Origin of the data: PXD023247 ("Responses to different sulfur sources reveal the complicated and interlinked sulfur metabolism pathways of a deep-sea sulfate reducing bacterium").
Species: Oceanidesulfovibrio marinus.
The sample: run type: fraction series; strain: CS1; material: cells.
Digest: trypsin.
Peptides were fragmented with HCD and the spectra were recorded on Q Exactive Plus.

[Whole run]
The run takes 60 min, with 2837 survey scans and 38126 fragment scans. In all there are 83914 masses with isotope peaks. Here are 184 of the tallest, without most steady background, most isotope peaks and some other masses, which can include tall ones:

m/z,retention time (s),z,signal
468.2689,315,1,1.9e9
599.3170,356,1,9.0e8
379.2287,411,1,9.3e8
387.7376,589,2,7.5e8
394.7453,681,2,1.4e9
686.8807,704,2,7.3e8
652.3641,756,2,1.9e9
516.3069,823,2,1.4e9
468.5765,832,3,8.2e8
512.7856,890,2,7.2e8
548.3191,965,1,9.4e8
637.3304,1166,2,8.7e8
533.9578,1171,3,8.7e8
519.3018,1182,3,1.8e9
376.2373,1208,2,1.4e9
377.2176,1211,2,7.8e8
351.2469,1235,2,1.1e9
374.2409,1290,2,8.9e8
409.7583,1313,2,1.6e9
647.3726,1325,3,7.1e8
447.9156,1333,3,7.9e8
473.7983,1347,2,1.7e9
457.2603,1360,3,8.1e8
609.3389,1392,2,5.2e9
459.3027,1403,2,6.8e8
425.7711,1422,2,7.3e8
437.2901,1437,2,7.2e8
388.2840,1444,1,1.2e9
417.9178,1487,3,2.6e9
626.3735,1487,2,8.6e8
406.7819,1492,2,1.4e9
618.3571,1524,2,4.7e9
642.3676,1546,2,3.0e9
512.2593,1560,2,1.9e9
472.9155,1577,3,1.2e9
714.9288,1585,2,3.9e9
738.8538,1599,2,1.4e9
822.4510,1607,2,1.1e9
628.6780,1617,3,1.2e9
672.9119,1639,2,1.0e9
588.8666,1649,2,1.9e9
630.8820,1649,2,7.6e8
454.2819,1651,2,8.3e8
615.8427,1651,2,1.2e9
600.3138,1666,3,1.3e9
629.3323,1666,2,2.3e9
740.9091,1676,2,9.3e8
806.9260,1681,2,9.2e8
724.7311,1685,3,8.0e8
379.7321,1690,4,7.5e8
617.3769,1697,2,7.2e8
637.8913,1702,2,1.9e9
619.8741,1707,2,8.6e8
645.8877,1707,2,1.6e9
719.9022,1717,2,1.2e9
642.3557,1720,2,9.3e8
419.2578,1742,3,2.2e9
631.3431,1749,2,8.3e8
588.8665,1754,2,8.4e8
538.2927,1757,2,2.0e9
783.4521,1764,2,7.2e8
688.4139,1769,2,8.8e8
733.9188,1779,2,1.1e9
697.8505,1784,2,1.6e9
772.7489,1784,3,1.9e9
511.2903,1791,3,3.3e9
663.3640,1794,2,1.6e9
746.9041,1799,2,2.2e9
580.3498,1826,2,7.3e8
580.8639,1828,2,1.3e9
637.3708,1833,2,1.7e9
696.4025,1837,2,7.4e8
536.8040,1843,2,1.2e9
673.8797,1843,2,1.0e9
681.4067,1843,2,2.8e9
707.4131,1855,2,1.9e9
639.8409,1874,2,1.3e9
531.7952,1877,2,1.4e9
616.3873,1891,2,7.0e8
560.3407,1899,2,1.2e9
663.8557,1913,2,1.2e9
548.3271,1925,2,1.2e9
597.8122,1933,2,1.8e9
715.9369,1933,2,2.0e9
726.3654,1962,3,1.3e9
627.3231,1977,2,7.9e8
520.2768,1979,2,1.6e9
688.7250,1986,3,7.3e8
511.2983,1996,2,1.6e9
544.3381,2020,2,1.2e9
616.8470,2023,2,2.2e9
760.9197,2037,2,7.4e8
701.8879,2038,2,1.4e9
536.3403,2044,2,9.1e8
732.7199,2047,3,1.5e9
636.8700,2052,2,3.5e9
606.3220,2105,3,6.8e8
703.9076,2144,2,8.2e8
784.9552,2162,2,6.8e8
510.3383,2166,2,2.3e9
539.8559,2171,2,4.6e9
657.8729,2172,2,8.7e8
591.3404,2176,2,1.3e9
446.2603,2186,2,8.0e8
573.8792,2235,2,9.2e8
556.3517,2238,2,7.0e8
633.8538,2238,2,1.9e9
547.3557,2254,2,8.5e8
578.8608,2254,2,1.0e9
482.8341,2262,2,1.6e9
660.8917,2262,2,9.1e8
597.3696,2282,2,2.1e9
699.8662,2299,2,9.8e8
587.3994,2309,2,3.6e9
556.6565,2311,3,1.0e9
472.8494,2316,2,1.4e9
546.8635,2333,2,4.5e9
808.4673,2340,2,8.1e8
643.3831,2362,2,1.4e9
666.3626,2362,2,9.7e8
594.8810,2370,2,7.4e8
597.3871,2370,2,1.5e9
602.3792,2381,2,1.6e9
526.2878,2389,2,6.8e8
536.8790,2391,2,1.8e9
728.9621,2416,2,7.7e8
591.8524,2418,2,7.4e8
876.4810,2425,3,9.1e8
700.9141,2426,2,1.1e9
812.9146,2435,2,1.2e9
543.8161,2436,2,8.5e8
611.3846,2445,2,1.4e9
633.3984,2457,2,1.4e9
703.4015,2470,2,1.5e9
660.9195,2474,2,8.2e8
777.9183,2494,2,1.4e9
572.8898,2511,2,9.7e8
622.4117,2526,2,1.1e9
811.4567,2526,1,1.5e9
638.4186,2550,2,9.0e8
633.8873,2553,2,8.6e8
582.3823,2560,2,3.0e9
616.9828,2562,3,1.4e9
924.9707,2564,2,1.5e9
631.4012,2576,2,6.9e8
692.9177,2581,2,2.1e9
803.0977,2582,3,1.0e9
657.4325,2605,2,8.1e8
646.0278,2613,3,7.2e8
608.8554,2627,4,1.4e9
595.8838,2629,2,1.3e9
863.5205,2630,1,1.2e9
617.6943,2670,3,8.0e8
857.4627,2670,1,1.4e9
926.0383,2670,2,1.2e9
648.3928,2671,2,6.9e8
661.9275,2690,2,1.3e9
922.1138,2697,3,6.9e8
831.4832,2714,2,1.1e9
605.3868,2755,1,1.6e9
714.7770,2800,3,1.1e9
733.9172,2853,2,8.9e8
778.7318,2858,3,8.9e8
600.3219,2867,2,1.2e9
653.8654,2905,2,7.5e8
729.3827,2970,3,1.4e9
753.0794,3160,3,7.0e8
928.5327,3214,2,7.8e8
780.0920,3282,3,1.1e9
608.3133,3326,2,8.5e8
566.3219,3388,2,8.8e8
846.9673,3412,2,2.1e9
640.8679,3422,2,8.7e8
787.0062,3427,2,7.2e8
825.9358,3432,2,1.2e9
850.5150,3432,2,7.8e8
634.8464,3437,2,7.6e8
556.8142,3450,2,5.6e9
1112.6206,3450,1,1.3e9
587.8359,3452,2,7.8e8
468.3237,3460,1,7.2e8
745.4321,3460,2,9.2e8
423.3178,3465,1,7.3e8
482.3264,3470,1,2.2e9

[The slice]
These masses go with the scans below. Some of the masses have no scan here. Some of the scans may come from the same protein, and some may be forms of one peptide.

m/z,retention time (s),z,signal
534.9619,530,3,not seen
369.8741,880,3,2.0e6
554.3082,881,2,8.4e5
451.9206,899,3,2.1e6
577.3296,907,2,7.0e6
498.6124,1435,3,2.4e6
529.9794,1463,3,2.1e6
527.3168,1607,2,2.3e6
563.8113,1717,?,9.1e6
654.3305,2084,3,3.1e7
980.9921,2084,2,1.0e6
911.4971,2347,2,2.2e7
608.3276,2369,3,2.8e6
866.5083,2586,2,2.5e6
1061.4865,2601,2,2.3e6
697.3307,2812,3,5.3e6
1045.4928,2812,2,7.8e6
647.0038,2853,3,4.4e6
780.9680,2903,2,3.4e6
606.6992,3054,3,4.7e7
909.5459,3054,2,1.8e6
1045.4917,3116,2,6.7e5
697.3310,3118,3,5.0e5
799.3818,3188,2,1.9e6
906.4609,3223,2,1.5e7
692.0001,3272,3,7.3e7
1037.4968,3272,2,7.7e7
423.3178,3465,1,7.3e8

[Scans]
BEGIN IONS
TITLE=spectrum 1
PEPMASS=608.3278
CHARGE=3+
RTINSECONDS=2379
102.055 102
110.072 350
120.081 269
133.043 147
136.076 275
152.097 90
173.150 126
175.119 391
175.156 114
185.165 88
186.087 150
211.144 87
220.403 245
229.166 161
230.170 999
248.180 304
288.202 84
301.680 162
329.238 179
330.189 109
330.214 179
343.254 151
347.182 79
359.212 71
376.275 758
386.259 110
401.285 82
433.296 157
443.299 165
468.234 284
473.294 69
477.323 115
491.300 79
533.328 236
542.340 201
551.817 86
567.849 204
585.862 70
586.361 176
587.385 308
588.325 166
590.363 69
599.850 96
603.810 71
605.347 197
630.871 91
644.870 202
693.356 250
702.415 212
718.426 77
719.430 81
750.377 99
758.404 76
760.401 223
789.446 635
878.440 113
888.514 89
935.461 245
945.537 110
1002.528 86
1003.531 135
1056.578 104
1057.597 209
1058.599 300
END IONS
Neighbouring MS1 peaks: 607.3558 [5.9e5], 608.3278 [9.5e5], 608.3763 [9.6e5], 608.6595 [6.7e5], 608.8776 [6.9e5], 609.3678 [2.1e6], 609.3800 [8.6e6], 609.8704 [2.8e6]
Fragment ions: y1 +R at 175.119, y2 +L at 288.202, y3 +I at 401.285, y5 +SV at 587.385, y6 +N[+0.9840] at 702.415, y7 +S at 789.446, y8 +V at 888.514, y9 +G at 945.537, b1 +[+229.1629]-V at 329.238, b2 +G at 386.259, b3 +F at 533.328, b4 +C[+57.0215] at 693.356, b5 +G at 750.377, b6 +Q at 878.440, b7 +G at 935.461, y10-NH3 at 1056.578, imm. F at 120.081, imm. C(cam) at 133.043, intact tag at 230.170
Best match: [+229.1629]-VGFC[+57.0215]GQGVSN[+0.9840]SVILR
Assignment confidence: 99%
Protein: Phosphoenolpyruvate synthase (DQK91_06945, A0A6P1ZK04)

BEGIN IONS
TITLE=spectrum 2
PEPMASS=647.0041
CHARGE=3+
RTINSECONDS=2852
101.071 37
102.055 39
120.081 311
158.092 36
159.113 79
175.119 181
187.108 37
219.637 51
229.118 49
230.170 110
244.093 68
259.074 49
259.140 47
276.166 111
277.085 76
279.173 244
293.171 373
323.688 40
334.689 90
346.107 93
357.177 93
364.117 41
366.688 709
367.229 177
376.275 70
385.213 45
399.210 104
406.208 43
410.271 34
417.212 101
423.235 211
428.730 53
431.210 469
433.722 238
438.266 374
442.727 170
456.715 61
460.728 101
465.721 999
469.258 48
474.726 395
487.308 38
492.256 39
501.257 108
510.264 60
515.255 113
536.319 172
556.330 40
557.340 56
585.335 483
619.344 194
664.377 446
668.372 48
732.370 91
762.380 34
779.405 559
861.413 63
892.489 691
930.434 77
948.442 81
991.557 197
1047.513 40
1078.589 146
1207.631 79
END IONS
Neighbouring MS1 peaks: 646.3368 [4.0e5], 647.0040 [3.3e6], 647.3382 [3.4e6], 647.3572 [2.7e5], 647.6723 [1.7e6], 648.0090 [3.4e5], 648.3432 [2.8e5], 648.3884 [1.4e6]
Fragment ions: y1 +R at 175.119, y2 +T at 276.166, y3 +F at 423.235, y4 +L at 536.319, y5 +Q at 664.377, y6 +D at 779.405, y7 +L at 892.489, y8 +V at 991.557, y9 +S at 1078.589, y10 +E at 1207.631, b1 +[+229.1629]-H at 367.229, b2 +A at 438.266, b2²⁺ at 219.637, b3 +F at 585.335, b3²⁺ at 293.171, b4 +M[+15.9949] at 732.370, b4²⁺ at 366.688, b5 +E at 861.413, b5²⁺ at 431.210, b6 +S at 948.442, b6²⁺ at 474.726, b7 +V at 1047.513, y1-NH3 at 158.092, y2-NH3 at 259.140, y3-NH3 at 406.208, y5-H2O²⁺ at 323.688, y6-NH3 at 762.380, b4-CH4SO at 668.372, b6-H2O at 930.434, b6-H2O²⁺ at 465.721, b7-H2O²⁺ at 515.255, a2 at 410.271, a3 at 557.340, internal-SV-CO at 159.113, internal-SV at 187.108, internal-LD at 229.118, internal-DQ at 244.093, internal-M[+15.9949]E-H2O at 259.074, internal-M[+15.9949]E at 277.085, internal-M[+15.9949]ES-H2O at 346.107, internal-LDQ at 357.177, internal-M[+15.9949]ES at 364.117, imm. Q at 101.071, imm. E at 102.055, imm. F at 120.081, intact tag at 230.170
Best match: [+229.1629]-HAFM[+15.9949]ESVLDQLFTR
Assignment confidence: 99%
Protein: Cyclic nucleotide-binding domain-containing protein (E8L03_01095, A0ABX6NDD5)

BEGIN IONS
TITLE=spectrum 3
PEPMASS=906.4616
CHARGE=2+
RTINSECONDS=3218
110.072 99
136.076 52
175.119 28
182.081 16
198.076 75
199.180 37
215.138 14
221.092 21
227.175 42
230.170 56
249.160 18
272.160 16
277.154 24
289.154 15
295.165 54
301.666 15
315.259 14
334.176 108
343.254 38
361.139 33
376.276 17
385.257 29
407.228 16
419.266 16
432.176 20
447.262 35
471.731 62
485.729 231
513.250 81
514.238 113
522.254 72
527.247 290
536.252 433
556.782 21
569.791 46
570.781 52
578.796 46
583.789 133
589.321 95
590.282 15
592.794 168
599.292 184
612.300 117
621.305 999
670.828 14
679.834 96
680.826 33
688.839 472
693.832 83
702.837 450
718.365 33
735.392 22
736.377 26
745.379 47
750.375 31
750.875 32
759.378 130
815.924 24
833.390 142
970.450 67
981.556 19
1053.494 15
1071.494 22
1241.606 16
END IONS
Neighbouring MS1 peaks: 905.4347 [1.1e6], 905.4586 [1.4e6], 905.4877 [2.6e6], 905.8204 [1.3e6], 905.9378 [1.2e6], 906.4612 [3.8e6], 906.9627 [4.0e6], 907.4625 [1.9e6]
Fragment ions: y1 +Y at 182.081, y2 +L at 295.165, y10²⁺ at 612.300, b1 +[+229.1629]-I at 343.254, b3 +MD at 589.321, b4 +E at 718.365, b5 +D at 833.390, b6 +H at 970.450, b6²⁺ at 485.729, b7 +T at 1071.494, b7²⁺ at 536.252, b8²⁺ +L at 592.794, b9 +G at 1241.606, b9²⁺ at 621.305, b10²⁺ +Y at 702.837, b11²⁺ +L at 759.378, b12²⁺ +L at 815.924, y2-H2O at 277.154, b7-H2O at 1053.494, b7-H2O²⁺ at 527.247, b8-H2O²⁺ at 583.789, b10-H2O²⁺ at 693.832, b11-H2O²⁺ at 750.375, a1 at 315.259, internal-LL-CO at 199.180, internal-TL at 215.138, internal-GY at 221.092, internal-LL at 227.175, internal-TLG at 272.160, internal-LGY at 334.176, internal-LGYL at 447.262, imm. H at 110.072, imm. Y at 136.076, intact tag at 230.170, b11-H2O²⁺ M+1 at 750.875
Best match: [+229.1629]-IMDEDHTLGYLLY
Assignment confidence: 99%
Protein: Cyclic nucleotide-binding domain-containing protein (E8L03_01095, A0ABX6NDD5)

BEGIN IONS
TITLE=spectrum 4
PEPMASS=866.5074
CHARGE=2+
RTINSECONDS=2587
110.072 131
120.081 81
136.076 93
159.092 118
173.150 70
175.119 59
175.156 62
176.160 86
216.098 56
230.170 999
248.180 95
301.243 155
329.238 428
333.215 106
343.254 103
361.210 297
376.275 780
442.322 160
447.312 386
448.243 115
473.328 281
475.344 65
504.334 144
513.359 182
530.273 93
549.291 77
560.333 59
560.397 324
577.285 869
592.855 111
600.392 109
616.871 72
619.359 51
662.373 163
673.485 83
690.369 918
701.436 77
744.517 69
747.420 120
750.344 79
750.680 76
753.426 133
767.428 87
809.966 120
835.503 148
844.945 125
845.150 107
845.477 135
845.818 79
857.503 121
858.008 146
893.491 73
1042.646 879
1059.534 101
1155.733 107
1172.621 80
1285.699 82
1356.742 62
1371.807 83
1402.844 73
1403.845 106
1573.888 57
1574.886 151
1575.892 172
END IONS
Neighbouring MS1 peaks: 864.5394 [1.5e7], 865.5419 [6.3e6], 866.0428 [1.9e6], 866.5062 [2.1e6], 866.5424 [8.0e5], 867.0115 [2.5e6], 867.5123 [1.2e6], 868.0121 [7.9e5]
Fragment ions: y1 +K[+229.1629] at 376.275, y2 +A at 447.312, y3 +L at 560.397, y4 +I at 673.485, y5 +A at 744.517, y8 +PSN at 1042.646, y9 +I at 1155.733, y11 +SE at 1371.807, b1 +[+229.1629]-M at 361.210, b2 +S at 448.243, b3 +E at 577.285, b4 +I at 690.369, b8 at 1059.534, b9 +I at 1172.621, b10 +L at 1285.699, b11 +A at 1356.742, a1 at 333.215, a3 at 549.291, a4 at 662.373, precursor-H2O²⁺ at 857.503, intact tag at 230.170, precursor-H2O²⁺ M+1 at 858.008
Best match: [+229.1629]-MSEIPSNAILAK[+229.1629]
Assignment confidence: 99%
Protein: Phosphoenolpyruvate synthase (DQK91_06945, A0A6P1ZK04)

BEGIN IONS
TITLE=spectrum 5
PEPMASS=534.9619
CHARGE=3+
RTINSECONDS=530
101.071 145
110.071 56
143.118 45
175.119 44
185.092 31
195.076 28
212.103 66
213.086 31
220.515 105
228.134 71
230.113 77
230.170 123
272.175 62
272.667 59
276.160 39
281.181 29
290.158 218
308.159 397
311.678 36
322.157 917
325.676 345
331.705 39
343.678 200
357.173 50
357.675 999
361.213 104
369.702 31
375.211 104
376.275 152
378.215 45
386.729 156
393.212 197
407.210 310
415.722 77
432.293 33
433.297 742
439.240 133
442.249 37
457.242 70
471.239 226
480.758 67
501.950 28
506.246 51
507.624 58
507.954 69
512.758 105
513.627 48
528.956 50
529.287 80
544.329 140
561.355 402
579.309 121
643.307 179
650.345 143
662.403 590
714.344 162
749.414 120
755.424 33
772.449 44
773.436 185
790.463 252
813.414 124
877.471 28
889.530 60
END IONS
Fragment ions: y1 +K[+229.1629] at 376.275, y2 +G at 433.297, y3 +Q at 561.355, y3²⁺ at 281.181, y4 +T at 662.403, y4²⁺ at 331.705, y5 +Q at 790.463, y6 +V at 889.530, b2 +[+229.1629]-M[+15.9949]E at 506.246, b3 +H at 643.307, b3²⁺ at 322.157, b4 +A at 714.344, b4²⁺ at 357.675, b5 +V at 813.414, b5²⁺ at 407.210, b6²⁺ +Q at 471.239, y3-NH3 at 544.329, y3-NH3²⁺ at 272.667, y5-H2O at 772.449, y5-NH3 at 773.436, y5-H2O²⁺ at 386.729, b2-CH4SO at 442.249, b3-CH4SO at 579.309, b4-CH4SO at 650.345, b5-CH4SO at 749.414, b6-CH4SO at 877.471, b7-H2O²⁺ at 512.758, precursor-CH4SO³⁺ at 513.627, precursor-H2O³⁺ at 528.956, precursor-NH3³⁺ at 529.287, internal-QT-H2O at 212.103, internal-VQ at 228.134, internal-QT at 230.113, internal-VQTQ at 457.242, imm. Q at 101.071, imm. H at 110.071, intact tag at 230.170
Best match: [+229.1629]-M[+15.9949]EHAVQTQGK[+229.1629]
Assignment confidence: 99%
Protein: Nucleoside triphosphate pyrophosphohydrolase (mazG, A0ABX6NDI4)

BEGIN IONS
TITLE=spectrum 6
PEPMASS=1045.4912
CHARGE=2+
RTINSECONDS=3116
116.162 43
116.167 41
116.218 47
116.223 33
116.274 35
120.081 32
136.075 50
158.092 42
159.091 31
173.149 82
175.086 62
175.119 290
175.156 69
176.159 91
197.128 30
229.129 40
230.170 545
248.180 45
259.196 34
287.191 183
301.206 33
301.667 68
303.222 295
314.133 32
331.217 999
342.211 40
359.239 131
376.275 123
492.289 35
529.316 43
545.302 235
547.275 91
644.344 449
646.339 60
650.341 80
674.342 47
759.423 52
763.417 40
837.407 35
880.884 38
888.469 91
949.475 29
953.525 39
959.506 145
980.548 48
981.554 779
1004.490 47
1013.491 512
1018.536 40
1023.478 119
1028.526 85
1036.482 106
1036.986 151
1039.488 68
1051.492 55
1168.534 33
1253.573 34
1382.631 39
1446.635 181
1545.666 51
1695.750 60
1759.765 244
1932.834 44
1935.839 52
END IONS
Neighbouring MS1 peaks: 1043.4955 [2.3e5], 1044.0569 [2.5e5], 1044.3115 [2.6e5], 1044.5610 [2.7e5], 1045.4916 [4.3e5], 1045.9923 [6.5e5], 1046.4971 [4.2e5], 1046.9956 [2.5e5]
Fragment ions: y1 +R at 175.119, y3 +LA at 359.239, y5 +GE at 545.302, y6 +E at 674.342, y7 +Y at 837.407, y8 +W at 1023.478, y11 +FM[+15.9949]E at 1446.635, y14 +PTD at 1759.765, b1 +[+229.1629]-T at 331.217, b3 +PT at 529.316, b4 +D at 644.344, b8 at 1253.573, b10 +YE at 1545.666, y1-NH3 at 158.092, y2-NH3 at 229.129, y3-NH3 at 342.211, y11-CH4SO at 1382.631, y14-CH4SO at 1695.750, a1 at 303.222, precursor-CH4SO²⁺ at 1013.491, precursor-H2O²⁺ at 1036.482, precursor-NH3²⁺ at 1036.986, internal-PTD at 314.133, imm. F at 120.081, imm. Y at 136.075, imm. W at 159.091, intact tag at 230.170
Best match: [+229.1629]-TPTDFM[+15.9949]EWYEGELAR
Assignment confidence: 85%
Runners-up: [+229.1629]-TPTDFMEW[+15.9949]YEGELAR, 15%
These differ only in where the modification sits.
Protein: Phosphoenolpyruvate synthase (DQK91_06945, A0A6P1ZK04)

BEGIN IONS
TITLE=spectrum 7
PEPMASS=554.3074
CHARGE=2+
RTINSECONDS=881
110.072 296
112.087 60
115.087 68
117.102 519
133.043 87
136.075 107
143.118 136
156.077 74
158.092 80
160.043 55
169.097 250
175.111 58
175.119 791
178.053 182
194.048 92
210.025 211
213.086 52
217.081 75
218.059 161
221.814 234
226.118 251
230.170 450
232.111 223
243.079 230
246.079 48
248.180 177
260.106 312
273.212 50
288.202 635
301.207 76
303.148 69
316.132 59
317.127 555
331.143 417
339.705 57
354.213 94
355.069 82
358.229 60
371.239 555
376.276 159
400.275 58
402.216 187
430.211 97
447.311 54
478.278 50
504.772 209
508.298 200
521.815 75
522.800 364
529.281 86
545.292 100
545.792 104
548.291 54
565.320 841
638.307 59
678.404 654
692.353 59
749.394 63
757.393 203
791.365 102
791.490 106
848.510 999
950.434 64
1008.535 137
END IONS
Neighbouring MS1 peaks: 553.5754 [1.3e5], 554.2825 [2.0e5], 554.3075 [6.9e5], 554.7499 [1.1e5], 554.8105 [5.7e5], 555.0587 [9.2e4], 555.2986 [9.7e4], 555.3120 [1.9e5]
Fragment ions: y1 +R at 175.119, y3 +PV at 371.239, y4 +H at 508.298, y5 +G at 565.320, y6 +I at 678.404, y6²⁺ at 339.705, y7 +L at 791.490, y8 +G at 848.510, y9 +C[+57.0215] at 1008.535, y9²⁺ at 504.772, b2 +VC[+57.0215] at 260.106, b3 +G at 317.127, b4 +L at 430.211, y1-NH3 at 158.092, y3-NH3 at 354.213, y5-NH3 at 548.291, a2 at 232.111, a4 at 402.216, precursor-NH3²⁺ at 545.792, internal-C[+57.0215]G at 218.059, internal-C[+57.0215]GL at 331.143, imm. H at 110.072, imm. R-NH3 at 112.087, imm. C(cam) at 133.043
Best match: VC[+57.0215]GLIGHPVR
Assignment confidence: 99%
Protein: Shikimate dehydrogenase (NADP(+)) (aroE, A0ABX6NK50)

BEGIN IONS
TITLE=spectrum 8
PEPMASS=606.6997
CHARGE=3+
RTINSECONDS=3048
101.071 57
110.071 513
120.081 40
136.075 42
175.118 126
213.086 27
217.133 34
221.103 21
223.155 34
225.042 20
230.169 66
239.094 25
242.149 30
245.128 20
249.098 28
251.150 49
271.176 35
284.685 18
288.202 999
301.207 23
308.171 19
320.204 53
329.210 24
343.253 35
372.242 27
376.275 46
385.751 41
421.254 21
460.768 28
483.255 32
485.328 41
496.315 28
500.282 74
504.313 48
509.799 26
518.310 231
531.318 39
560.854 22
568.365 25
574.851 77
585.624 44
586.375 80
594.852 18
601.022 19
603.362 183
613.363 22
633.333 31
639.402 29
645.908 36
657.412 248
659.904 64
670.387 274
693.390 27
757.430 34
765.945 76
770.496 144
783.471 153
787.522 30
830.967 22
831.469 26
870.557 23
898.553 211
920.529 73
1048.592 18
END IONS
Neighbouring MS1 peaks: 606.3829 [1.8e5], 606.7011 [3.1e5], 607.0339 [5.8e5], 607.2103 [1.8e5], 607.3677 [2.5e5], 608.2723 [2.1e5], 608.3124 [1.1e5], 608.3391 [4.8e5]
Fragment ions: y1 +R at 175.118, y2 +I at 288.202, y4 +PD at 500.282, y5 +I at 613.363, y6 +G at 670.387, y7 +L at 783.471, y8 +H at 920.529, y8²⁺ at 460.768, y9 +Q at 1048.592, b1 +[+229.1629]-A at 301.207, b2 +A at 372.242, b3 +L at 485.328, b4 +T at 586.375, b5 +A at 657.412, b6 +L at 770.496, b7 +Q at 898.553, b8²⁺ +H at 518.310, b9²⁺ +L at 574.851, b10²⁺ +G at 603.362, b11²⁺ +I at 659.904, b13²⁺ +PD at 765.945, y2-NH3 at 271.176, y4-NH3 at 483.255, b4-H2O at 568.365, b5-H2O at 639.402, b8-NH3²⁺ at 509.799, b10-NH3²⁺ at 594.852, b13-NH3²⁺ at 757.430, a7 at 870.557, precursor-NH3³⁺ at 601.022, internal-PD at 213.086, internal-HL-CO at 223.155, internal-LQ at 242.149, internal-HL at 251.150, internal-HLG at 308.171, internal-HLGI at 421.254, imm. Q at 101.071, imm. H at 110.071, intact tag at 230.169
Best match: [+229.1629]-AALTALQHLGIPDIR
Assignment confidence: 99%
Protein: Shikimate dehydrogenase (NADP(+)) (aroE, A0ABX6NK50)

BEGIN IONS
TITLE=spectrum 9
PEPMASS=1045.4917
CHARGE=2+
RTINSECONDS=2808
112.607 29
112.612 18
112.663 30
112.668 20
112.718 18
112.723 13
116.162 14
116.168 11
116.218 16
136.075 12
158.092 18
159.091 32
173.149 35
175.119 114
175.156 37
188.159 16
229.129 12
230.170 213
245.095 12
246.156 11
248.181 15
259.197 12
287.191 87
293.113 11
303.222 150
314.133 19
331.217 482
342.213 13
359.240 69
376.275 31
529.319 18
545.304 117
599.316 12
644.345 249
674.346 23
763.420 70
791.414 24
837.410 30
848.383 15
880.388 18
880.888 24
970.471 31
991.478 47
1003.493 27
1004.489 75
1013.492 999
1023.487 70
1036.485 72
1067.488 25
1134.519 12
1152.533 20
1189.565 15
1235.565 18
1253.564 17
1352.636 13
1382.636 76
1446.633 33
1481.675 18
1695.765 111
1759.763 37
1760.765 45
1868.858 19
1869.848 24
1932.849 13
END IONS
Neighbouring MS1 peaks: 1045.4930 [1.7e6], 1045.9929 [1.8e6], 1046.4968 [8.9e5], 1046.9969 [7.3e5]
Same precursor as scan 6, but 5 min earlier. Recurring here: scan 6's y1, y3, y5, y6, y7, y8, y11 and y14.
Fragment ions: y1 +R at 175.119, y2 +A at 246.156, y3 +L at 359.240, y5 +GE at 545.304, y6 +E at 674.346, y7 +Y at 837.410, y8 +W at 1023.487, y9 +E at 1152.533, y11 +FM[+15.9949] at 1446.633, y14 +PTD at 1759.763, y14²⁺ at 880.388, b1 +[+229.1629]-T at 331.217, b3 +PT at 529.319, b4 +D at 644.345, b5 +F at 791.414, b7 +M[+15.9949]E at 1067.488, b8 +W at 1253.564, y1-NH3 at 158.092, y2-NH3 at 229.129, y3-NH3 at 342.213, y9-H2O at 1134.519, y11-CH4SO at 1382.636, y14-CH4SO at 1695.765, y14-CH4SO²⁺ at 848.383, b7-CH4SO at 1003.493, b8-CH4SO at 1189.565, b8-H2O at 1235.565, b9-CH4SO at 1352.636, b10-CH4SO at 1481.675, a1 at 303.222, a5 at 763.420, precursor-CH4SO²⁺ at 1013.492, precursor-H2O²⁺ at 1036.485, internal-YE at 293.113, internal-PTD at 314.133, imm. Y at 136.075, imm. W at 159.091, intact tag at 230.170, y14²⁺ M+1 at 880.888, y14 M+1 at 1760.765
Best match: [+229.1629]-TPTDFM[+15.9949]EWYEGELAR
Assignment confidence: 99%
Protein: Phosphoenolpyruvate synthase (DQK91_06945, A0A6P1ZK04)

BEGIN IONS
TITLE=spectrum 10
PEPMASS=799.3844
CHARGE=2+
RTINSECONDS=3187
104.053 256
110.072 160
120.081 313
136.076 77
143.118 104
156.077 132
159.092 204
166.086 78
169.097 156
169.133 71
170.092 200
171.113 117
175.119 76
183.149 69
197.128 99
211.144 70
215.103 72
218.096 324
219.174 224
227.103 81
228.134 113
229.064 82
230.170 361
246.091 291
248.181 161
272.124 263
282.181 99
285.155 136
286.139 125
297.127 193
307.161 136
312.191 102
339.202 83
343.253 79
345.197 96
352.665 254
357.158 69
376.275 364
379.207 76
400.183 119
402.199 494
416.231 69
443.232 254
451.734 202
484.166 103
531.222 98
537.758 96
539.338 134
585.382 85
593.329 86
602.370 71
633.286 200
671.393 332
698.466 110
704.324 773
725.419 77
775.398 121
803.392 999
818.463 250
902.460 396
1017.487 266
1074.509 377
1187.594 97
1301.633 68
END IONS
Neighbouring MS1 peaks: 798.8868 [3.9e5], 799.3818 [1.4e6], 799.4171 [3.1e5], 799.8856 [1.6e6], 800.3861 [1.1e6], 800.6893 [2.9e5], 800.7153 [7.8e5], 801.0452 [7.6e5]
Fragment ions: y1 +F at 166.086, y2 +M at 297.127, b1 +[+229.1629]-D at 345.197, b2 +A at 416.231, b4 +GC[+57.0215] at 633.286, b5 +A at 704.324, b6 +V at 803.392, b7 +V at 902.460, b8 +D at 1017.487, b9 +G at 1074.509, b10 +L at 1187.594, b11 +N at 1301.633, a6 at 775.398, internal-VDG at 272.124, internal-GLN at 285.155, internal-DGL at 286.139, internal-DGLN at 400.183, imm. M at 104.053, imm. F at 120.081, intact tag at 230.170
Best match: [+229.1629]-DAGC[+57.0215]AVVDGLNMF
Assignment confidence: 99%
Protein: Shikimate dehydrogenase (NADP(+)) (aroE, A0ABX6NK50)

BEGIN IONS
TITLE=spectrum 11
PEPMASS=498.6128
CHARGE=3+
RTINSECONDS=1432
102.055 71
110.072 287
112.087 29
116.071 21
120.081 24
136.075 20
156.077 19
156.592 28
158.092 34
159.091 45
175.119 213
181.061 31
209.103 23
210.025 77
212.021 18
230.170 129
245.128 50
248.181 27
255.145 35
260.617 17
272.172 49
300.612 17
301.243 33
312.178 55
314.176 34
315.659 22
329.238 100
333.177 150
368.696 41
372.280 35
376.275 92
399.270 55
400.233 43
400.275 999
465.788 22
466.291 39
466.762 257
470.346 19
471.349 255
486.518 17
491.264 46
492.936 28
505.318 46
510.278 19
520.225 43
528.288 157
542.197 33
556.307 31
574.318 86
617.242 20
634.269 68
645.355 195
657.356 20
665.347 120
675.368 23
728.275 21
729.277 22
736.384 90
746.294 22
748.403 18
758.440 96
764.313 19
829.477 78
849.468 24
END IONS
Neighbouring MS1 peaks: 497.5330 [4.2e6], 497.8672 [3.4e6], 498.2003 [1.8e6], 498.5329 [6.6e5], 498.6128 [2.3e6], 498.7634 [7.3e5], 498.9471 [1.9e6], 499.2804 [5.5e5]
Fragment ions: y1 +R at 175.119, y2 +P at 272.172, y3 +Q at 400.233, y4 +Q at 528.288, y5 +H at 665.347, y5²⁺ at 333.177, y6 +A at 736.384, y6²⁺ at 368.696, y7 +L at 849.468, b3 +[+229.1629]-GWT at 574.318, b4 +A at 645.355, b5 +L at 758.440, b6 +A at 829.477, y1-NH3 at 158.092, y2-NH3 at 255.145, y4-H2O at 510.278, b3-H2O at 556.307, precursor-NH3³⁺ at 492.936, imm. H at 110.072, imm. R-NH3 at 112.087, imm. W at 159.091, intact tag at 230.170
Best match: [+229.1629]-GWTALAHQQPR
Assignment confidence: 99%
Protein: Cyclic nucleotide-binding domain-containing protein (E8L03_01095, A0ABX6NDD5)

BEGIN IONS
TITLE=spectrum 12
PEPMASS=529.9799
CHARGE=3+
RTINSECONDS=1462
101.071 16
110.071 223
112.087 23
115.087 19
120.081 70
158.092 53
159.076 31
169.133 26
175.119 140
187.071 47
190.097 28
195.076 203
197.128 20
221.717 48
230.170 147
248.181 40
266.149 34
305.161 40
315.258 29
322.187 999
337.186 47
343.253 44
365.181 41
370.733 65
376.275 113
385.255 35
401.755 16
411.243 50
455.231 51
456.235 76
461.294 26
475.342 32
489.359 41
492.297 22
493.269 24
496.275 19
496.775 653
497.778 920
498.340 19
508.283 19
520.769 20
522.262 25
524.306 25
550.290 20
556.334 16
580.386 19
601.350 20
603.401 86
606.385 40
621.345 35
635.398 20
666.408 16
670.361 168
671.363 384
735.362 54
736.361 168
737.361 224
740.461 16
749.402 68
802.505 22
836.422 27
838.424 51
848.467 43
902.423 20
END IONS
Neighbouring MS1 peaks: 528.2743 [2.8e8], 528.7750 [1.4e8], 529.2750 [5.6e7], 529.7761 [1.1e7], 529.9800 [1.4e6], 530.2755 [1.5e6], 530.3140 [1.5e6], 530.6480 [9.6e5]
Fragment ions: y1 +K[+229.1629] at 376.275, y2 +L at 489.359, y3 +N at 603.401, y4 +H at 740.461, y4²⁺ at 370.733, b2 +[+229.1629]-YV at 492.297, b3 +E at 621.345, b4 +Q at 749.402, b5 +V at 848.467, b6²⁺ +H at 493.269, b7²⁺ +N at 550.290, precursor-NH3³⁺ at 524.306, imm. Q at 101.071, imm. H at 110.071, intact tag at 230.170
Best match: [+229.1629]-YVEQVHNLK[+229.1629]
Assignment confidence: 90%
Protein: Phosphoenolpyruvate synthase (DQK91_06945, A0A6P1ZK04)

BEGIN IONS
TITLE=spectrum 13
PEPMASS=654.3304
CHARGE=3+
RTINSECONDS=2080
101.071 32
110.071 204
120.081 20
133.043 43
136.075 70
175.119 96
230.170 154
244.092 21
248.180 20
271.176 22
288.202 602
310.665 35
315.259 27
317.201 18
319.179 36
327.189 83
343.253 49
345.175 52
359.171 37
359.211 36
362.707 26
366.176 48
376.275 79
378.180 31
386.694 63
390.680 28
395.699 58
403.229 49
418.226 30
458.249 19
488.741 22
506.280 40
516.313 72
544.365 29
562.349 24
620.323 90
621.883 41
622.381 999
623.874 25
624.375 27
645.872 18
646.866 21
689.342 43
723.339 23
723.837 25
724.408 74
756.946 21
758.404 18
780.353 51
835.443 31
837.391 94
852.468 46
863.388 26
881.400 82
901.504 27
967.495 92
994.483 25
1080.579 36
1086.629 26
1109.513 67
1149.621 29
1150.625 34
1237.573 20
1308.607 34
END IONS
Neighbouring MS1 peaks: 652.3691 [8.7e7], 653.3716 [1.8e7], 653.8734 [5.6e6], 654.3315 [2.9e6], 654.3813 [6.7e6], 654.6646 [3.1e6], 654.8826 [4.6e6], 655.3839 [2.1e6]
Fragment ions: y1 +R at 175.119, y2 +L at 288.202, y3 +D at 403.229, y4 +I at 516.313, y5²⁺ +H at 327.189, y6 +A at 724.408, y6²⁺ at 362.707, y7 +Q at 852.468, y8 +D at 967.495, y9 +L at 1080.579, b1 +[+229.1629]-E at 359.211, b2 +F at 506.280, b3 +N at 620.323, b4 +C[+57.0215] at 780.353, b5 +T at 881.400, b6 +L at 994.483, b7 +D at 1109.513, b8 +Q at 1237.573, b9 +A at 1308.607, b10²⁺ +H at 723.339, b12²⁺ +ID at 837.391, y2-NH3 at 271.176, y7-NH3 at 835.443, y7-NH3²⁺ at 418.226, b5-H2O at 863.388, internal-DQ at 244.092, internal-HID at 366.176, imm. Q at 101.071, imm. H at 110.071, imm. F at 120.081, imm. C(cam) at 133.043, intact tag at 230.170, b10²⁺ M+1 at 723.837
Best match: [+229.1629]-EFNC[+57.0215]TLDQAHIDLR
Assignment confidence: 99%
Protein: Exonuclease (E8L03_16520, A0ABX6NLB7)

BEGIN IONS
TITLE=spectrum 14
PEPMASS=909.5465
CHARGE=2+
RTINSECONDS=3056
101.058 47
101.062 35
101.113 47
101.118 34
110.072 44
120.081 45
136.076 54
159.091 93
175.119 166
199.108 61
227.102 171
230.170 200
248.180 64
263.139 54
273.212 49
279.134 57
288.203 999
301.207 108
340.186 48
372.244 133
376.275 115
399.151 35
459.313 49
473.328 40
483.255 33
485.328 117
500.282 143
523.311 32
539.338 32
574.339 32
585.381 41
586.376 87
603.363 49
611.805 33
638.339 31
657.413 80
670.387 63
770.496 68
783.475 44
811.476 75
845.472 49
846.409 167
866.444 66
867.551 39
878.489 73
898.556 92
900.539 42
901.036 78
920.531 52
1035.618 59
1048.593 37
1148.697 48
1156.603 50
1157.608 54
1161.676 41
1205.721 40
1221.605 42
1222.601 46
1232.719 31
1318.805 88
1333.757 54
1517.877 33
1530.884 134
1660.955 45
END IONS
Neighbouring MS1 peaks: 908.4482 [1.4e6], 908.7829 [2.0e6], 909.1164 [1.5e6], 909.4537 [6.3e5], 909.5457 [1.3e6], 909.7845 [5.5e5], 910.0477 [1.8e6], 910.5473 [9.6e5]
Same neutral mass as scan 8, at another charge and at about the same time. Shared peaks include that scan's b10²⁺, y1, y2, y4, y6, y7, y8 and y9.
Fragment ions: y1 +R at 175.119, y2 +I at 288.203, y4 +PD at 500.282, y6 +GI at 670.387, y7 +L at 783.475, y8 +H at 920.531, y9 +Q at 1048.593, y10 +L at 1161.676, y11 +A at 1232.719, y12 +T at 1333.757, y14 +AL at 1517.877, b1 +[+229.1629]-A at 301.207, b2 +A at 372.244, b3 +L at 485.328, b4 +T at 586.376, b5 +A at 657.413, b6 +L at 770.496, b7 +Q at 898.556, b8 +H at 1035.618, b9 +L at 1148.697, b10 +G at 1205.721, b10²⁺ at 603.363, b11 +I at 1318.805, b13 +PD at 1530.884, y4-NH3 at 483.255, a1 at 273.212, precursor-H2O²⁺ at 900.539, precursor-NH3²⁺ at 901.036, imm. H at 110.072, intact tag at 230.170
Best match: [+229.1629]-AALTALQHLGIPDIR
Assignment confidence: 99%
Protein: Shikimate dehydrogenase (NADP(+)) (aroE, A0ABX6NK50)

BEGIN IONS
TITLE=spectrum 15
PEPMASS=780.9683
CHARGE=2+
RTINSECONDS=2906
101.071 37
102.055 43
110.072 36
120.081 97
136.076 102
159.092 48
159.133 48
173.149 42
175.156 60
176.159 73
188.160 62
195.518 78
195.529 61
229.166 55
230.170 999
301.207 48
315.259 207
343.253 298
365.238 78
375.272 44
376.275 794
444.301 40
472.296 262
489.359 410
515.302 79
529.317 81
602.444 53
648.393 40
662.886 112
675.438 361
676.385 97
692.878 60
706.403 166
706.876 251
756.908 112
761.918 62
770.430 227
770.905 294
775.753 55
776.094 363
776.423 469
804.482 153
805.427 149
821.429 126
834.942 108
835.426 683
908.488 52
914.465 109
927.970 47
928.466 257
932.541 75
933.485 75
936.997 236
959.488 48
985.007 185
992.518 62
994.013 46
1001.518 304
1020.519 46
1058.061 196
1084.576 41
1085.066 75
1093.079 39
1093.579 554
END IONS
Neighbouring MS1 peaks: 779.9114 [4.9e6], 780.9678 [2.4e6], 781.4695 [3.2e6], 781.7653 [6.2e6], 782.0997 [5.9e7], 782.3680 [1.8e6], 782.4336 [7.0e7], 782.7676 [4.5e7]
Fragment ions: none made
Best match: not identified

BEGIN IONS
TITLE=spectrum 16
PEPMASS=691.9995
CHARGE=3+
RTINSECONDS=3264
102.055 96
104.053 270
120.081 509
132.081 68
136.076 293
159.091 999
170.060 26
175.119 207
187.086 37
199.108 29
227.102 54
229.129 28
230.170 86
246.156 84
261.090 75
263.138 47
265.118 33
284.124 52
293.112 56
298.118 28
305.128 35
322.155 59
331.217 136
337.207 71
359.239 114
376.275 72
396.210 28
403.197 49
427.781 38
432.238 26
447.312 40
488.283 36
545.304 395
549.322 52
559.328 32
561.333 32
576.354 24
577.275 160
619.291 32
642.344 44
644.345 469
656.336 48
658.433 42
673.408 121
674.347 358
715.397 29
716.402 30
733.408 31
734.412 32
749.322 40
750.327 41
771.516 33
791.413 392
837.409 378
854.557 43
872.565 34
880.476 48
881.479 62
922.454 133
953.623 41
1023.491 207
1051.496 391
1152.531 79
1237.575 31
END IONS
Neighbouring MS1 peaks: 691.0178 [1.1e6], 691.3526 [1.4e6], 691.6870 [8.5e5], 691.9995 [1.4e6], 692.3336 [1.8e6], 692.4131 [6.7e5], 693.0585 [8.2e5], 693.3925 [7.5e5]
Against scan 6, the neutral mass is about 15.99 Da lighter. The peaks in common include that scan's b1, b4, y1, y3, y5, y6, y7 and y8. Shifted by that mass: that scan's b8 to 1237.575.
Fragment ions: y1 +R at 175.119, y2 +A at 246.156, y3 +L at 359.239, y4 +E at 488.283, y5 +G at 545.304, y6 +E at 674.347, y7 +Y at 837.409, y8 +W at 1023.491, y9 +E at 1152.531, b1 +[+229.1629]-T at 331.217, b4 +PTD at 644.345, b5 +F at 791.413, b6 +M at 922.454, b7 +E at 1051.496, b8 +W at 1237.575, y2-NH3 at 229.129, y6-H2O at 656.336, internal-PT at 199.108, internal-ME at 261.090, internal-YE-CO at 265.118, internal-YE at 293.112, imm. E at 102.055, imm. M at 104.053, imm. F at 120.081, imm. Y at 136.076, imm. W at 159.091, intact tag at 230.170
Best match: [+229.1629]-TPTDFMEWYEGELAR
Assignment confidence: 99%
Protein: Phosphoenolpyruvate synthase (DQK91_06945, A0A6P1ZK04)

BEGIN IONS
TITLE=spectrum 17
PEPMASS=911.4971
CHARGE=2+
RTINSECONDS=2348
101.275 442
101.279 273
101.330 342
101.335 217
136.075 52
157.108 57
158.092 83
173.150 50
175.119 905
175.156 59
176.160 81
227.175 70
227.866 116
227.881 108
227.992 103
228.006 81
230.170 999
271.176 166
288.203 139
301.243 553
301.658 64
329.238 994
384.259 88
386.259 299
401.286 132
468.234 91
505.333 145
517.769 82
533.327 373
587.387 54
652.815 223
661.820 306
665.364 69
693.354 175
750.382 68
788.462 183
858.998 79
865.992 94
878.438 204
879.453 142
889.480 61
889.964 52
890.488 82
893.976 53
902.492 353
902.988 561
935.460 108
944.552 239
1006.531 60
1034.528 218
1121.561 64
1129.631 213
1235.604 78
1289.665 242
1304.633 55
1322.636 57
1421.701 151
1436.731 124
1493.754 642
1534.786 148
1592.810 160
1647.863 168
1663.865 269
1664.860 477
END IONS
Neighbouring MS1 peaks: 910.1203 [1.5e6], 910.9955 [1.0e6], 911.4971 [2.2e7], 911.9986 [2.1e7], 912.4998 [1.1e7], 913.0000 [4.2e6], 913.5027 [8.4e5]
Relative to scan 1, this peptide measures about 0.98 Da lighter. Recurring here: scan 1's b4, b5, b6, b7, y1, y2, y3 and y5. Moved by the same mass: scan 1's y7 to 788.462, y9 to 944.552.
Fragment ions: y1 +R at 175.119, y2 +L at 288.203, y3 +I at 401.286, y5 +SV at 587.387, y7 +SN at 788.462, y9 +GV at 944.552, y11 +GQ at 1129.631, y12 +C[+57.0215] at 1289.665, y13 +F at 1436.731, y14 +G at 1493.754, b1 +[+229.1629]-V at 329.238, b2 +G at 386.259, b3 +F at 533.327, b4 +C[+57.0215] at 693.354, b5 +G at 750.382, b6 +Q at 878.438, b7 +G at 935.460, b8 +V at 1034.528, b9 +S at 1121.561, b10 +N at 1235.604, b11 +S at 1322.636, b12 +V at 1421.701, b13 +I at 1534.786, b14 +L at 1647.863, y1-H2O at 157.108, y1-NH3 at 158.092, y2-NH3 at 271.176, y3-NH3 at 384.259, b11-H2O at 1304.633, a1 at 301.243, a3 at 505.333, a4 at 665.364, a8 at 1006.531, precursor-H2O²⁺ at 902.492, precursor-NH3²⁺ at 902.988, internal-IL at 227.175, intact tag at 230.170
Best match: [+229.1629]-VGFC[+57.0215]GQGVSNSVILR
Assignment confidence: 99%
Protein: Phosphoenolpyruvate synthase (DQK91_06945, A0A6P1ZK04)

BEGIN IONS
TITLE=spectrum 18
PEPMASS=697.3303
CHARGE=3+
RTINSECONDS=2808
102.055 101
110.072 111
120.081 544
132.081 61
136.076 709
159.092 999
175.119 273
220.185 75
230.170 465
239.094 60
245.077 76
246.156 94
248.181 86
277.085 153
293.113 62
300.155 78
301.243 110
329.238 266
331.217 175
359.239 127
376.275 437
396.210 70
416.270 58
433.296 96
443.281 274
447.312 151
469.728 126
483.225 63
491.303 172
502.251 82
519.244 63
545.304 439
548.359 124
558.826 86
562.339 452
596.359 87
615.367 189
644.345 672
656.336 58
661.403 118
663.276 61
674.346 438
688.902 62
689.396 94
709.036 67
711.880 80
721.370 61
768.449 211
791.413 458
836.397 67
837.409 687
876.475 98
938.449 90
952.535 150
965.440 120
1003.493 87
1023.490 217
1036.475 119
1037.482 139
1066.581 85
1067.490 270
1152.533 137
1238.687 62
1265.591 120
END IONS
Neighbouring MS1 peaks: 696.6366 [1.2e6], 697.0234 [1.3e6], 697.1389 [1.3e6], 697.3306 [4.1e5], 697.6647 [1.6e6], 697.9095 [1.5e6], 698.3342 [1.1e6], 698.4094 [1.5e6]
The same neutral mass as scan 9, at another charge and at about the same time. Recurring here: that scan's y1, y2, y3, y5, y6, y7, y8 and y9.
Fragment ions: y1 +R at 175.119, y2 +A at 246.156, y3 +L at 359.239, y5 +GE at 545.304, y6 +E at 674.346, y7 +Y at 837.409, y8 +W at 1023.490, y9 +E at 1152.533, b1 +[+229.1629]-T at 331.217, b4 +PTD at 644.345, b5 +F at 791.413, b6 +M[+15.9949] at 938.449, b7 +E at 1067.490, y6-H2O at 656.336, b7-CH4SO at 1003.493, internal-M[+15.9949]E at 277.085, internal-YE at 293.113, internal-GEL at 300.155, imm. E at 102.055, imm. F at 120.081, imm. Y at 136.076, imm. W at 159.092, intact tag at 230.170
Best match: [+229.1629]-TPTDFM[+15.9949]EWYEGELAR
Assignment confidence: 99%
Protein: Phosphoenolpyruvate synthase (DQK91_06945, A0A6P1ZK04)

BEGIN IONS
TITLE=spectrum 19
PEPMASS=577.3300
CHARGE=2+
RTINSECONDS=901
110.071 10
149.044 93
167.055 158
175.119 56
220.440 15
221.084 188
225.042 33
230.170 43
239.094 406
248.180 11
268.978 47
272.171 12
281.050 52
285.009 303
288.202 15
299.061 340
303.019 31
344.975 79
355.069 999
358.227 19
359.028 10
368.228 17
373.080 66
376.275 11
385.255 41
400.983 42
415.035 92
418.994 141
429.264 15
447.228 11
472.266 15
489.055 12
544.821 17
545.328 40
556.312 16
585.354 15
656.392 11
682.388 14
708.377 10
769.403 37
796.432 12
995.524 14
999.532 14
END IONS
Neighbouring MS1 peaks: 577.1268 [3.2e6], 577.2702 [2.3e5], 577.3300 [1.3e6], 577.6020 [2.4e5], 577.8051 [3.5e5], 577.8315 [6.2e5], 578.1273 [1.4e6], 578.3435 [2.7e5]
Fragment ions: y1 +R at 175.119, y2 +L at 288.202, y3 +P at 385.255, y6 +PAE at 682.388, y7 +N at 796.432, b1 +[+229.1629]-Q at 358.227, b2 +N at 472.266, b5 +PAE at 769.403, y3-NH3 at 368.228, intact tag at 230.170
Best match: [+229.1629]-QNPAEPLR
Assignment confidence: 90%
Protein: DUF3987 domain-containing protein (E8L03_11420, A0ABX6NFW2)

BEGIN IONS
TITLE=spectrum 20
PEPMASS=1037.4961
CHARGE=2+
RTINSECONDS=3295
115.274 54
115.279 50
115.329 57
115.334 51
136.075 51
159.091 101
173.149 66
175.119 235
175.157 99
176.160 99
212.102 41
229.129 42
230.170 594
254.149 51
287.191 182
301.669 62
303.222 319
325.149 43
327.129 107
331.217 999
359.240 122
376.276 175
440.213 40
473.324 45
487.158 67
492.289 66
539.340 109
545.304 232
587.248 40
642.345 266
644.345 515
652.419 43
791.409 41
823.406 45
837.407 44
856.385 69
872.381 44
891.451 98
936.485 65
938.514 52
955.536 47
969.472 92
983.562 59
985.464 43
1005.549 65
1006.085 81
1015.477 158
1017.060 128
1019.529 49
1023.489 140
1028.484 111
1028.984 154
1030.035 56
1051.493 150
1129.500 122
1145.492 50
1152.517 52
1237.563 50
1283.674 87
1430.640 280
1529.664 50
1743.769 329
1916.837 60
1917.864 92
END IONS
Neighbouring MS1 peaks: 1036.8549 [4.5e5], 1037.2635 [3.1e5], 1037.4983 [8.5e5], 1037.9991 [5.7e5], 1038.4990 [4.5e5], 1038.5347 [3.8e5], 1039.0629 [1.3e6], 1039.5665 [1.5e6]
The same neutral mass as scan 16, at another charge. Recurring here: that scan's b7, b8, y1, y3, y5, y7, y8 and y9.
Fragment ions: y1 +R at 175.119, y3 +LA at 359.240, y5 +GE at 545.304, y7 +YE at 837.407, y8 +W at 1023.489, y9 +E at 1152.517, y11 +FM at 1430.640, y14 +PTD at 1743.769, y14²⁺ at 872.381, b1 +[+229.1629]-T at 331.217, b4 +PTD at 644.345, b5 +F at 791.409, b7 +ME at 1051.493, b8 +W at 1237.563, b10 +YE at 1529.664, y2-NH3 at 229.129, a1 at 303.222, precursor-H2O²⁺ at 1028.484, precursor-NH3²⁺ at 1028.984, imm. Y at 136.075, imm. W at 159.091, intact tag at 230.170
Best match: [+229.1629]-TPTDFMEWYEGELAR
Assignment confidence: 99%
Protein: Phosphoenolpyruvate synthase (DQK91_06945, A0A6P1ZK04)

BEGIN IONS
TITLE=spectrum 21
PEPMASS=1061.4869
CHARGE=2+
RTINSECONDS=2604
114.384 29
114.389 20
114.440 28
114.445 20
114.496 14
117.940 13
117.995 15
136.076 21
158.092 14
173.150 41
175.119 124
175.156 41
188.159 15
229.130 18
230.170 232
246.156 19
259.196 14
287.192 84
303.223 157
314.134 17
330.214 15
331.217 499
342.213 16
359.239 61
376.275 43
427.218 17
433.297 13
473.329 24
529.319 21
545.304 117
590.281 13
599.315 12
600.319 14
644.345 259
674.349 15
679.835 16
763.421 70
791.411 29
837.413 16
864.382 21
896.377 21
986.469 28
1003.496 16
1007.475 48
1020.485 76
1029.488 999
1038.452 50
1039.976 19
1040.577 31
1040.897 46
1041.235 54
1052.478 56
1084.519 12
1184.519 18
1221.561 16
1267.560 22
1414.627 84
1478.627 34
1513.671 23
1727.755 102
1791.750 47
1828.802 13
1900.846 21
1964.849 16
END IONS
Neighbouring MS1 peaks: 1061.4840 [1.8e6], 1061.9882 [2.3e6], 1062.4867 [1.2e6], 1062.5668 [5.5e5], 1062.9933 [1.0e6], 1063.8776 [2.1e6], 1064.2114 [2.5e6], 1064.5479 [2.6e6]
Compared with scan 18, this peptide measures about 31.99 Da heavier. Shared peaks include that scan's b4, b5, y1, y2, y3, y5, y6 and y7. Moved by the same mass: that scan's y9 to 1184.519.
Fragment ions: y1 +R at 175.119, y2 +A at 246.156, y3 +L at 359.239, y5 +GE at 545.304, y6 +E at 674.349, y7 +Y at 837.413, y9 +EW[+31.9898] at 1184.519, y11 +FM[+15.9949] at 1478.627, y14 +PTD at 1791.750, y14²⁺ at 896.377, b1 +[+229.1629]-T at 331.217, b3 +PT at 529.319, b4 +D at 644.345, b5 +F at 791.411, y1-NH3 at 158.092, y2-NH3 at 229.130, y3-NH3 at 342.213, y8-NH3 at 1038.452, y11-CH4SO at 1414.627, y14-CH4SO at 1727.755, y14-CH4SO²⁺ at 864.382, b7-CH4SO at 1003.496, b8-CH4SO at 1221.561, b8-H2O at 1267.560, b10-CH4SO at 1513.671, a1 at 303.223, a5 at 763.421, precursor-CH4SO²⁺ at 1029.488, precursor-H2O²⁺ at 1052.478, internal-PTD at 314.134, imm. Y at 136.076, intact tag at 230.170
Best match: [+229.1629]-TPTDFM[+15.9949]EW[+31.9898]YEGELAR
Assignment confidence: 90%
Protein: Phosphoenolpyruvate synthase (DQK91_06945, A0A6P1ZK04)

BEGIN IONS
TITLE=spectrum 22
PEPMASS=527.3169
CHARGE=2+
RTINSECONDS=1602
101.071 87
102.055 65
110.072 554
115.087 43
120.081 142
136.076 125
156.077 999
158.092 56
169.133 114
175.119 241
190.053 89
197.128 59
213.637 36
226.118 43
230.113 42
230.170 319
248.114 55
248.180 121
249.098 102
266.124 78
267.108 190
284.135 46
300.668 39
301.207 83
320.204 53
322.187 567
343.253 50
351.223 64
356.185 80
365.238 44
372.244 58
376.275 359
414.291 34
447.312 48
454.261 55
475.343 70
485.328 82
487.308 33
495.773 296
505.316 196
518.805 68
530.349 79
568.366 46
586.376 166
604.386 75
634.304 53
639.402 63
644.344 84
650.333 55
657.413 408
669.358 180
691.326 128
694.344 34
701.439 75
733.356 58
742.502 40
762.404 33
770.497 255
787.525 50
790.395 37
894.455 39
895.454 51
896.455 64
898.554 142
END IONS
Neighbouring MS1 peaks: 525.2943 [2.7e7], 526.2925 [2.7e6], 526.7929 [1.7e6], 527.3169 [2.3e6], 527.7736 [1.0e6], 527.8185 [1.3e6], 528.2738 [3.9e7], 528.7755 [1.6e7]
Compared with scan 8, the neutral mass is about 764.46 Da lighter. The peaks in common include that scan's b1, b2, b3, b4, b5, b6 and b7. Shifted by that mass: scan 8's y8 to 156.077 (y1 here), y9 to 284.135 (y2 here).
Fragment ions: y1 +H at 156.077, y2 +Q at 284.135, b1 +[+229.1629]-A at 301.207, b2 +A at 372.244, b3 +L at 485.328, b4 +T at 586.376, b5 +A at 657.413, b6 +L at 770.497, b7 +Q at 898.554, y2-H2O at 266.124, y2-NH3 at 267.108, y4-NH3²⁺ at 226.118, b4-H2O at 568.366, b5-H2O at 639.402, a6 at 742.502, precursor-NH3²⁺ at 518.805, imm. Q at 101.071, imm. H at 110.072, intact tag at 230.170
Best match: [+229.1629]-AALTALQH
Assignment confidence: 99%
Protein: Shikimate dehydrogenase (NADP(+)) (aroE, A0ABX6NK50)

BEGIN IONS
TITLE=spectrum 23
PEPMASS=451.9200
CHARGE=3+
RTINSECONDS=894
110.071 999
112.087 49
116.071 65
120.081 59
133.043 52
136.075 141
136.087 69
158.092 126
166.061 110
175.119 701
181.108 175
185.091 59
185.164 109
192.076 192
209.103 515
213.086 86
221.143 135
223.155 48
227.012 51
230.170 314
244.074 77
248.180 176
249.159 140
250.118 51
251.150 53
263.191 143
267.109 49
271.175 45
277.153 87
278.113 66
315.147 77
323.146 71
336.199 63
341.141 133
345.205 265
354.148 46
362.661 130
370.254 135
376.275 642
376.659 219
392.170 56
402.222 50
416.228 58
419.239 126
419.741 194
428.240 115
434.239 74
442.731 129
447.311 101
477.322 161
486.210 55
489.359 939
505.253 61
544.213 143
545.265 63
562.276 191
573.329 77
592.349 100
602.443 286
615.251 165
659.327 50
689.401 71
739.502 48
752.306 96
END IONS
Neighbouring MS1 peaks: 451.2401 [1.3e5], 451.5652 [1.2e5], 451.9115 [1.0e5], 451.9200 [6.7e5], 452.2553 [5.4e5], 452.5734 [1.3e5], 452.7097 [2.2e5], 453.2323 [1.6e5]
Fragment ions: y1 +K[+229.1629] at 376.275, y2 +L at 489.359, y3 +I at 602.443, y4 +H at 739.502, y4²⁺ at 370.254, y7²⁺ +NYE at 573.329, y8³⁺ +H at 428.240, b2 +AH at 209.103, b3 +N at 323.146, b4 +Y at 486.210, b5 +E at 615.251, b6 +H at 752.306, b6²⁺ at 376.659, a2 at 181.108, internal-HI-CO at 223.155, internal-NY-CO at 250.118, internal-HI at 251.150, internal-EH at 267.109, internal-NY at 278.113, internal-HNYE at 544.213, imm. H at 110.071, imm. Y at 136.075, intact tag at 230.170
Best match: AHNYEHILK[+229.1629]
Assignment confidence: 99%
Protein: Phosphoenolpyruvate synthase (DQK91_06945, A0A6P1ZK04)

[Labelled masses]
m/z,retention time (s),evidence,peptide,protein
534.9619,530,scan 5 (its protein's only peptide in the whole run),[+229.1629]-M[+15.9949]EHAVQTQGK[+229.1629],mazG (rests on one peptide)
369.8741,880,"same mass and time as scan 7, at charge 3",VC[+57.0215]GLIGHPVR,aroE
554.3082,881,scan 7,VC[+57.0215]GLIGHPVR,aroE
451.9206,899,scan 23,AHNYEHILK[+229.1629],Phosphoenolpyruvate synthase (A0A6P1ZK04)
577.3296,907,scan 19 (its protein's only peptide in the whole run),[+229.1629]-QNPAEPLR,DUF3987 domain-containing protein (A0ABX6NFW2) (rests on one peptide)
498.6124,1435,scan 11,[+229.1629]-GWTALAHQQPR,Cyclic nucleotide-binding domain-containing protein (A0ABX6NDD5)
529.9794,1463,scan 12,[+229.1629]-YVEQVHNLK[+229.1629],Phosphoenolpyruvate synthase (A0A6P1ZK04)
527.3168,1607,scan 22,[+229.1629]-AALTALQH,aroE
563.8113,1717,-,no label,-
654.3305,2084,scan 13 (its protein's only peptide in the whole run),[+229.1629]-EFNC[+57.0215]TLDQAHIDLR,Exonuclease (A0ABX6NLB7) (rests on one peptide)
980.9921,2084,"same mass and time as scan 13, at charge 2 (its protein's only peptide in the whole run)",[+229.1629]-EFNC[+57.0215]TLDQAHIDLR,Exonuclease (A0ABX6NLB7) (rests on one peptide)
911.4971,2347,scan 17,[+229.1629]-VGFC[+57.0215]GQGVSNSVILR,Phosphoenolpyruvate synthase (A0A6P1ZK04)
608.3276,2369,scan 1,[+229.1629]-VGFC[+57.0215]GQGVSN[+0.9840]SVILR,Phosphoenolpyruvate synthase (A0A6P1ZK04)
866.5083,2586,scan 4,[+229.1629]-MSEIPSNAILAK[+229.1629],Phosphoenolpyruvate synthase (A0A6P1ZK04)
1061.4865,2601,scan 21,[+229.1629]-TPTDFM[+15.9949]EW[+31.9898]YEGELAR,Phosphoenolpyruvate synthase (A0A6P1ZK04)
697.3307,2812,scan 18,[+229.1629]-TPTDFM[+15.9949]EWYEGELAR,Phosphoenolpyruvate synthase (A0A6P1ZK04)
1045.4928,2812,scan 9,[+229.1629]-TPTDFM[+15.9949]EWYEGELAR,Phosphoenolpyruvate synthase (A0A6P1ZK04)
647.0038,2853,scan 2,[+229.1629]-HAFM[+15.9949]ESVLDQLFTR,Cyclic nucleotide-binding domain-containing protein (A0ABX6NDD5)
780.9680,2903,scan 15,no label,-
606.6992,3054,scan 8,[+229.1629]-AALTALQHLGIPDIR,aroE
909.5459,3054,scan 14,[+229.1629]-AALTALQHLGIPDIR,aroE
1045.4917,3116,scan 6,[+229.1629]-TPTDFM[+15.9949]EWYEGELAR (site uncertain),Phosphoenolpyruvate synthase (A0A6P1ZK04)
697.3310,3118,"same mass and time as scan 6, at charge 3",[+229.1629]-TPTDFM[+15.9949]EWYEGELAR (site uncertain),Phosphoenolpyruvate synthase (A0A6P1ZK04)
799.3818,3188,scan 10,[+229.1629]-DAGC[+57.0215]AVVDGLNMF,aroE
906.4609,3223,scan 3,[+229.1629]-IMDEDHTLGYLLY,Cyclic nucleotide-binding domain-containing protein (A0ABX6NDD5)
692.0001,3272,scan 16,[+229.1629]-TPTDFMEWYEGELAR,Phosphoenolpyruvate synthase (A0A6P1ZK04)
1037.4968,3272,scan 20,[+229.1629]-TPTDFMEWYEGELAR,Phosphoenolpyruvate synthase (A0A6P1ZK04)
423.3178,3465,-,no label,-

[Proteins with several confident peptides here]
- Scans 1, 4, 6, 9, 12, 16, 17, 18, 20, 21 and 23: 5 peptides of Phosphoenolpyruvate synthase (DQK91_06945, A0A6P1ZK04). These scans cover residues 946-954, 965-976, 1035-1049, 1105-1113 and 1117-1131 of its 1201 residues.
- Scans 2, 3 and 11: 3 peptides of Cyclic nucleotide-binding domain-containing protein (E8L03_01095, A0ABX6NDD5). These scans cover residues 80-90 and 113-139 of its 157 residues.
- Scans 7, 8, 10, 14 and 22: 4 peptides of Shikimate dehydrogenase (NADP(+)) (aroE, A0ABX6NK50). These scans cover residues 14-23, 141-155 and 236-248 of its 279 residues.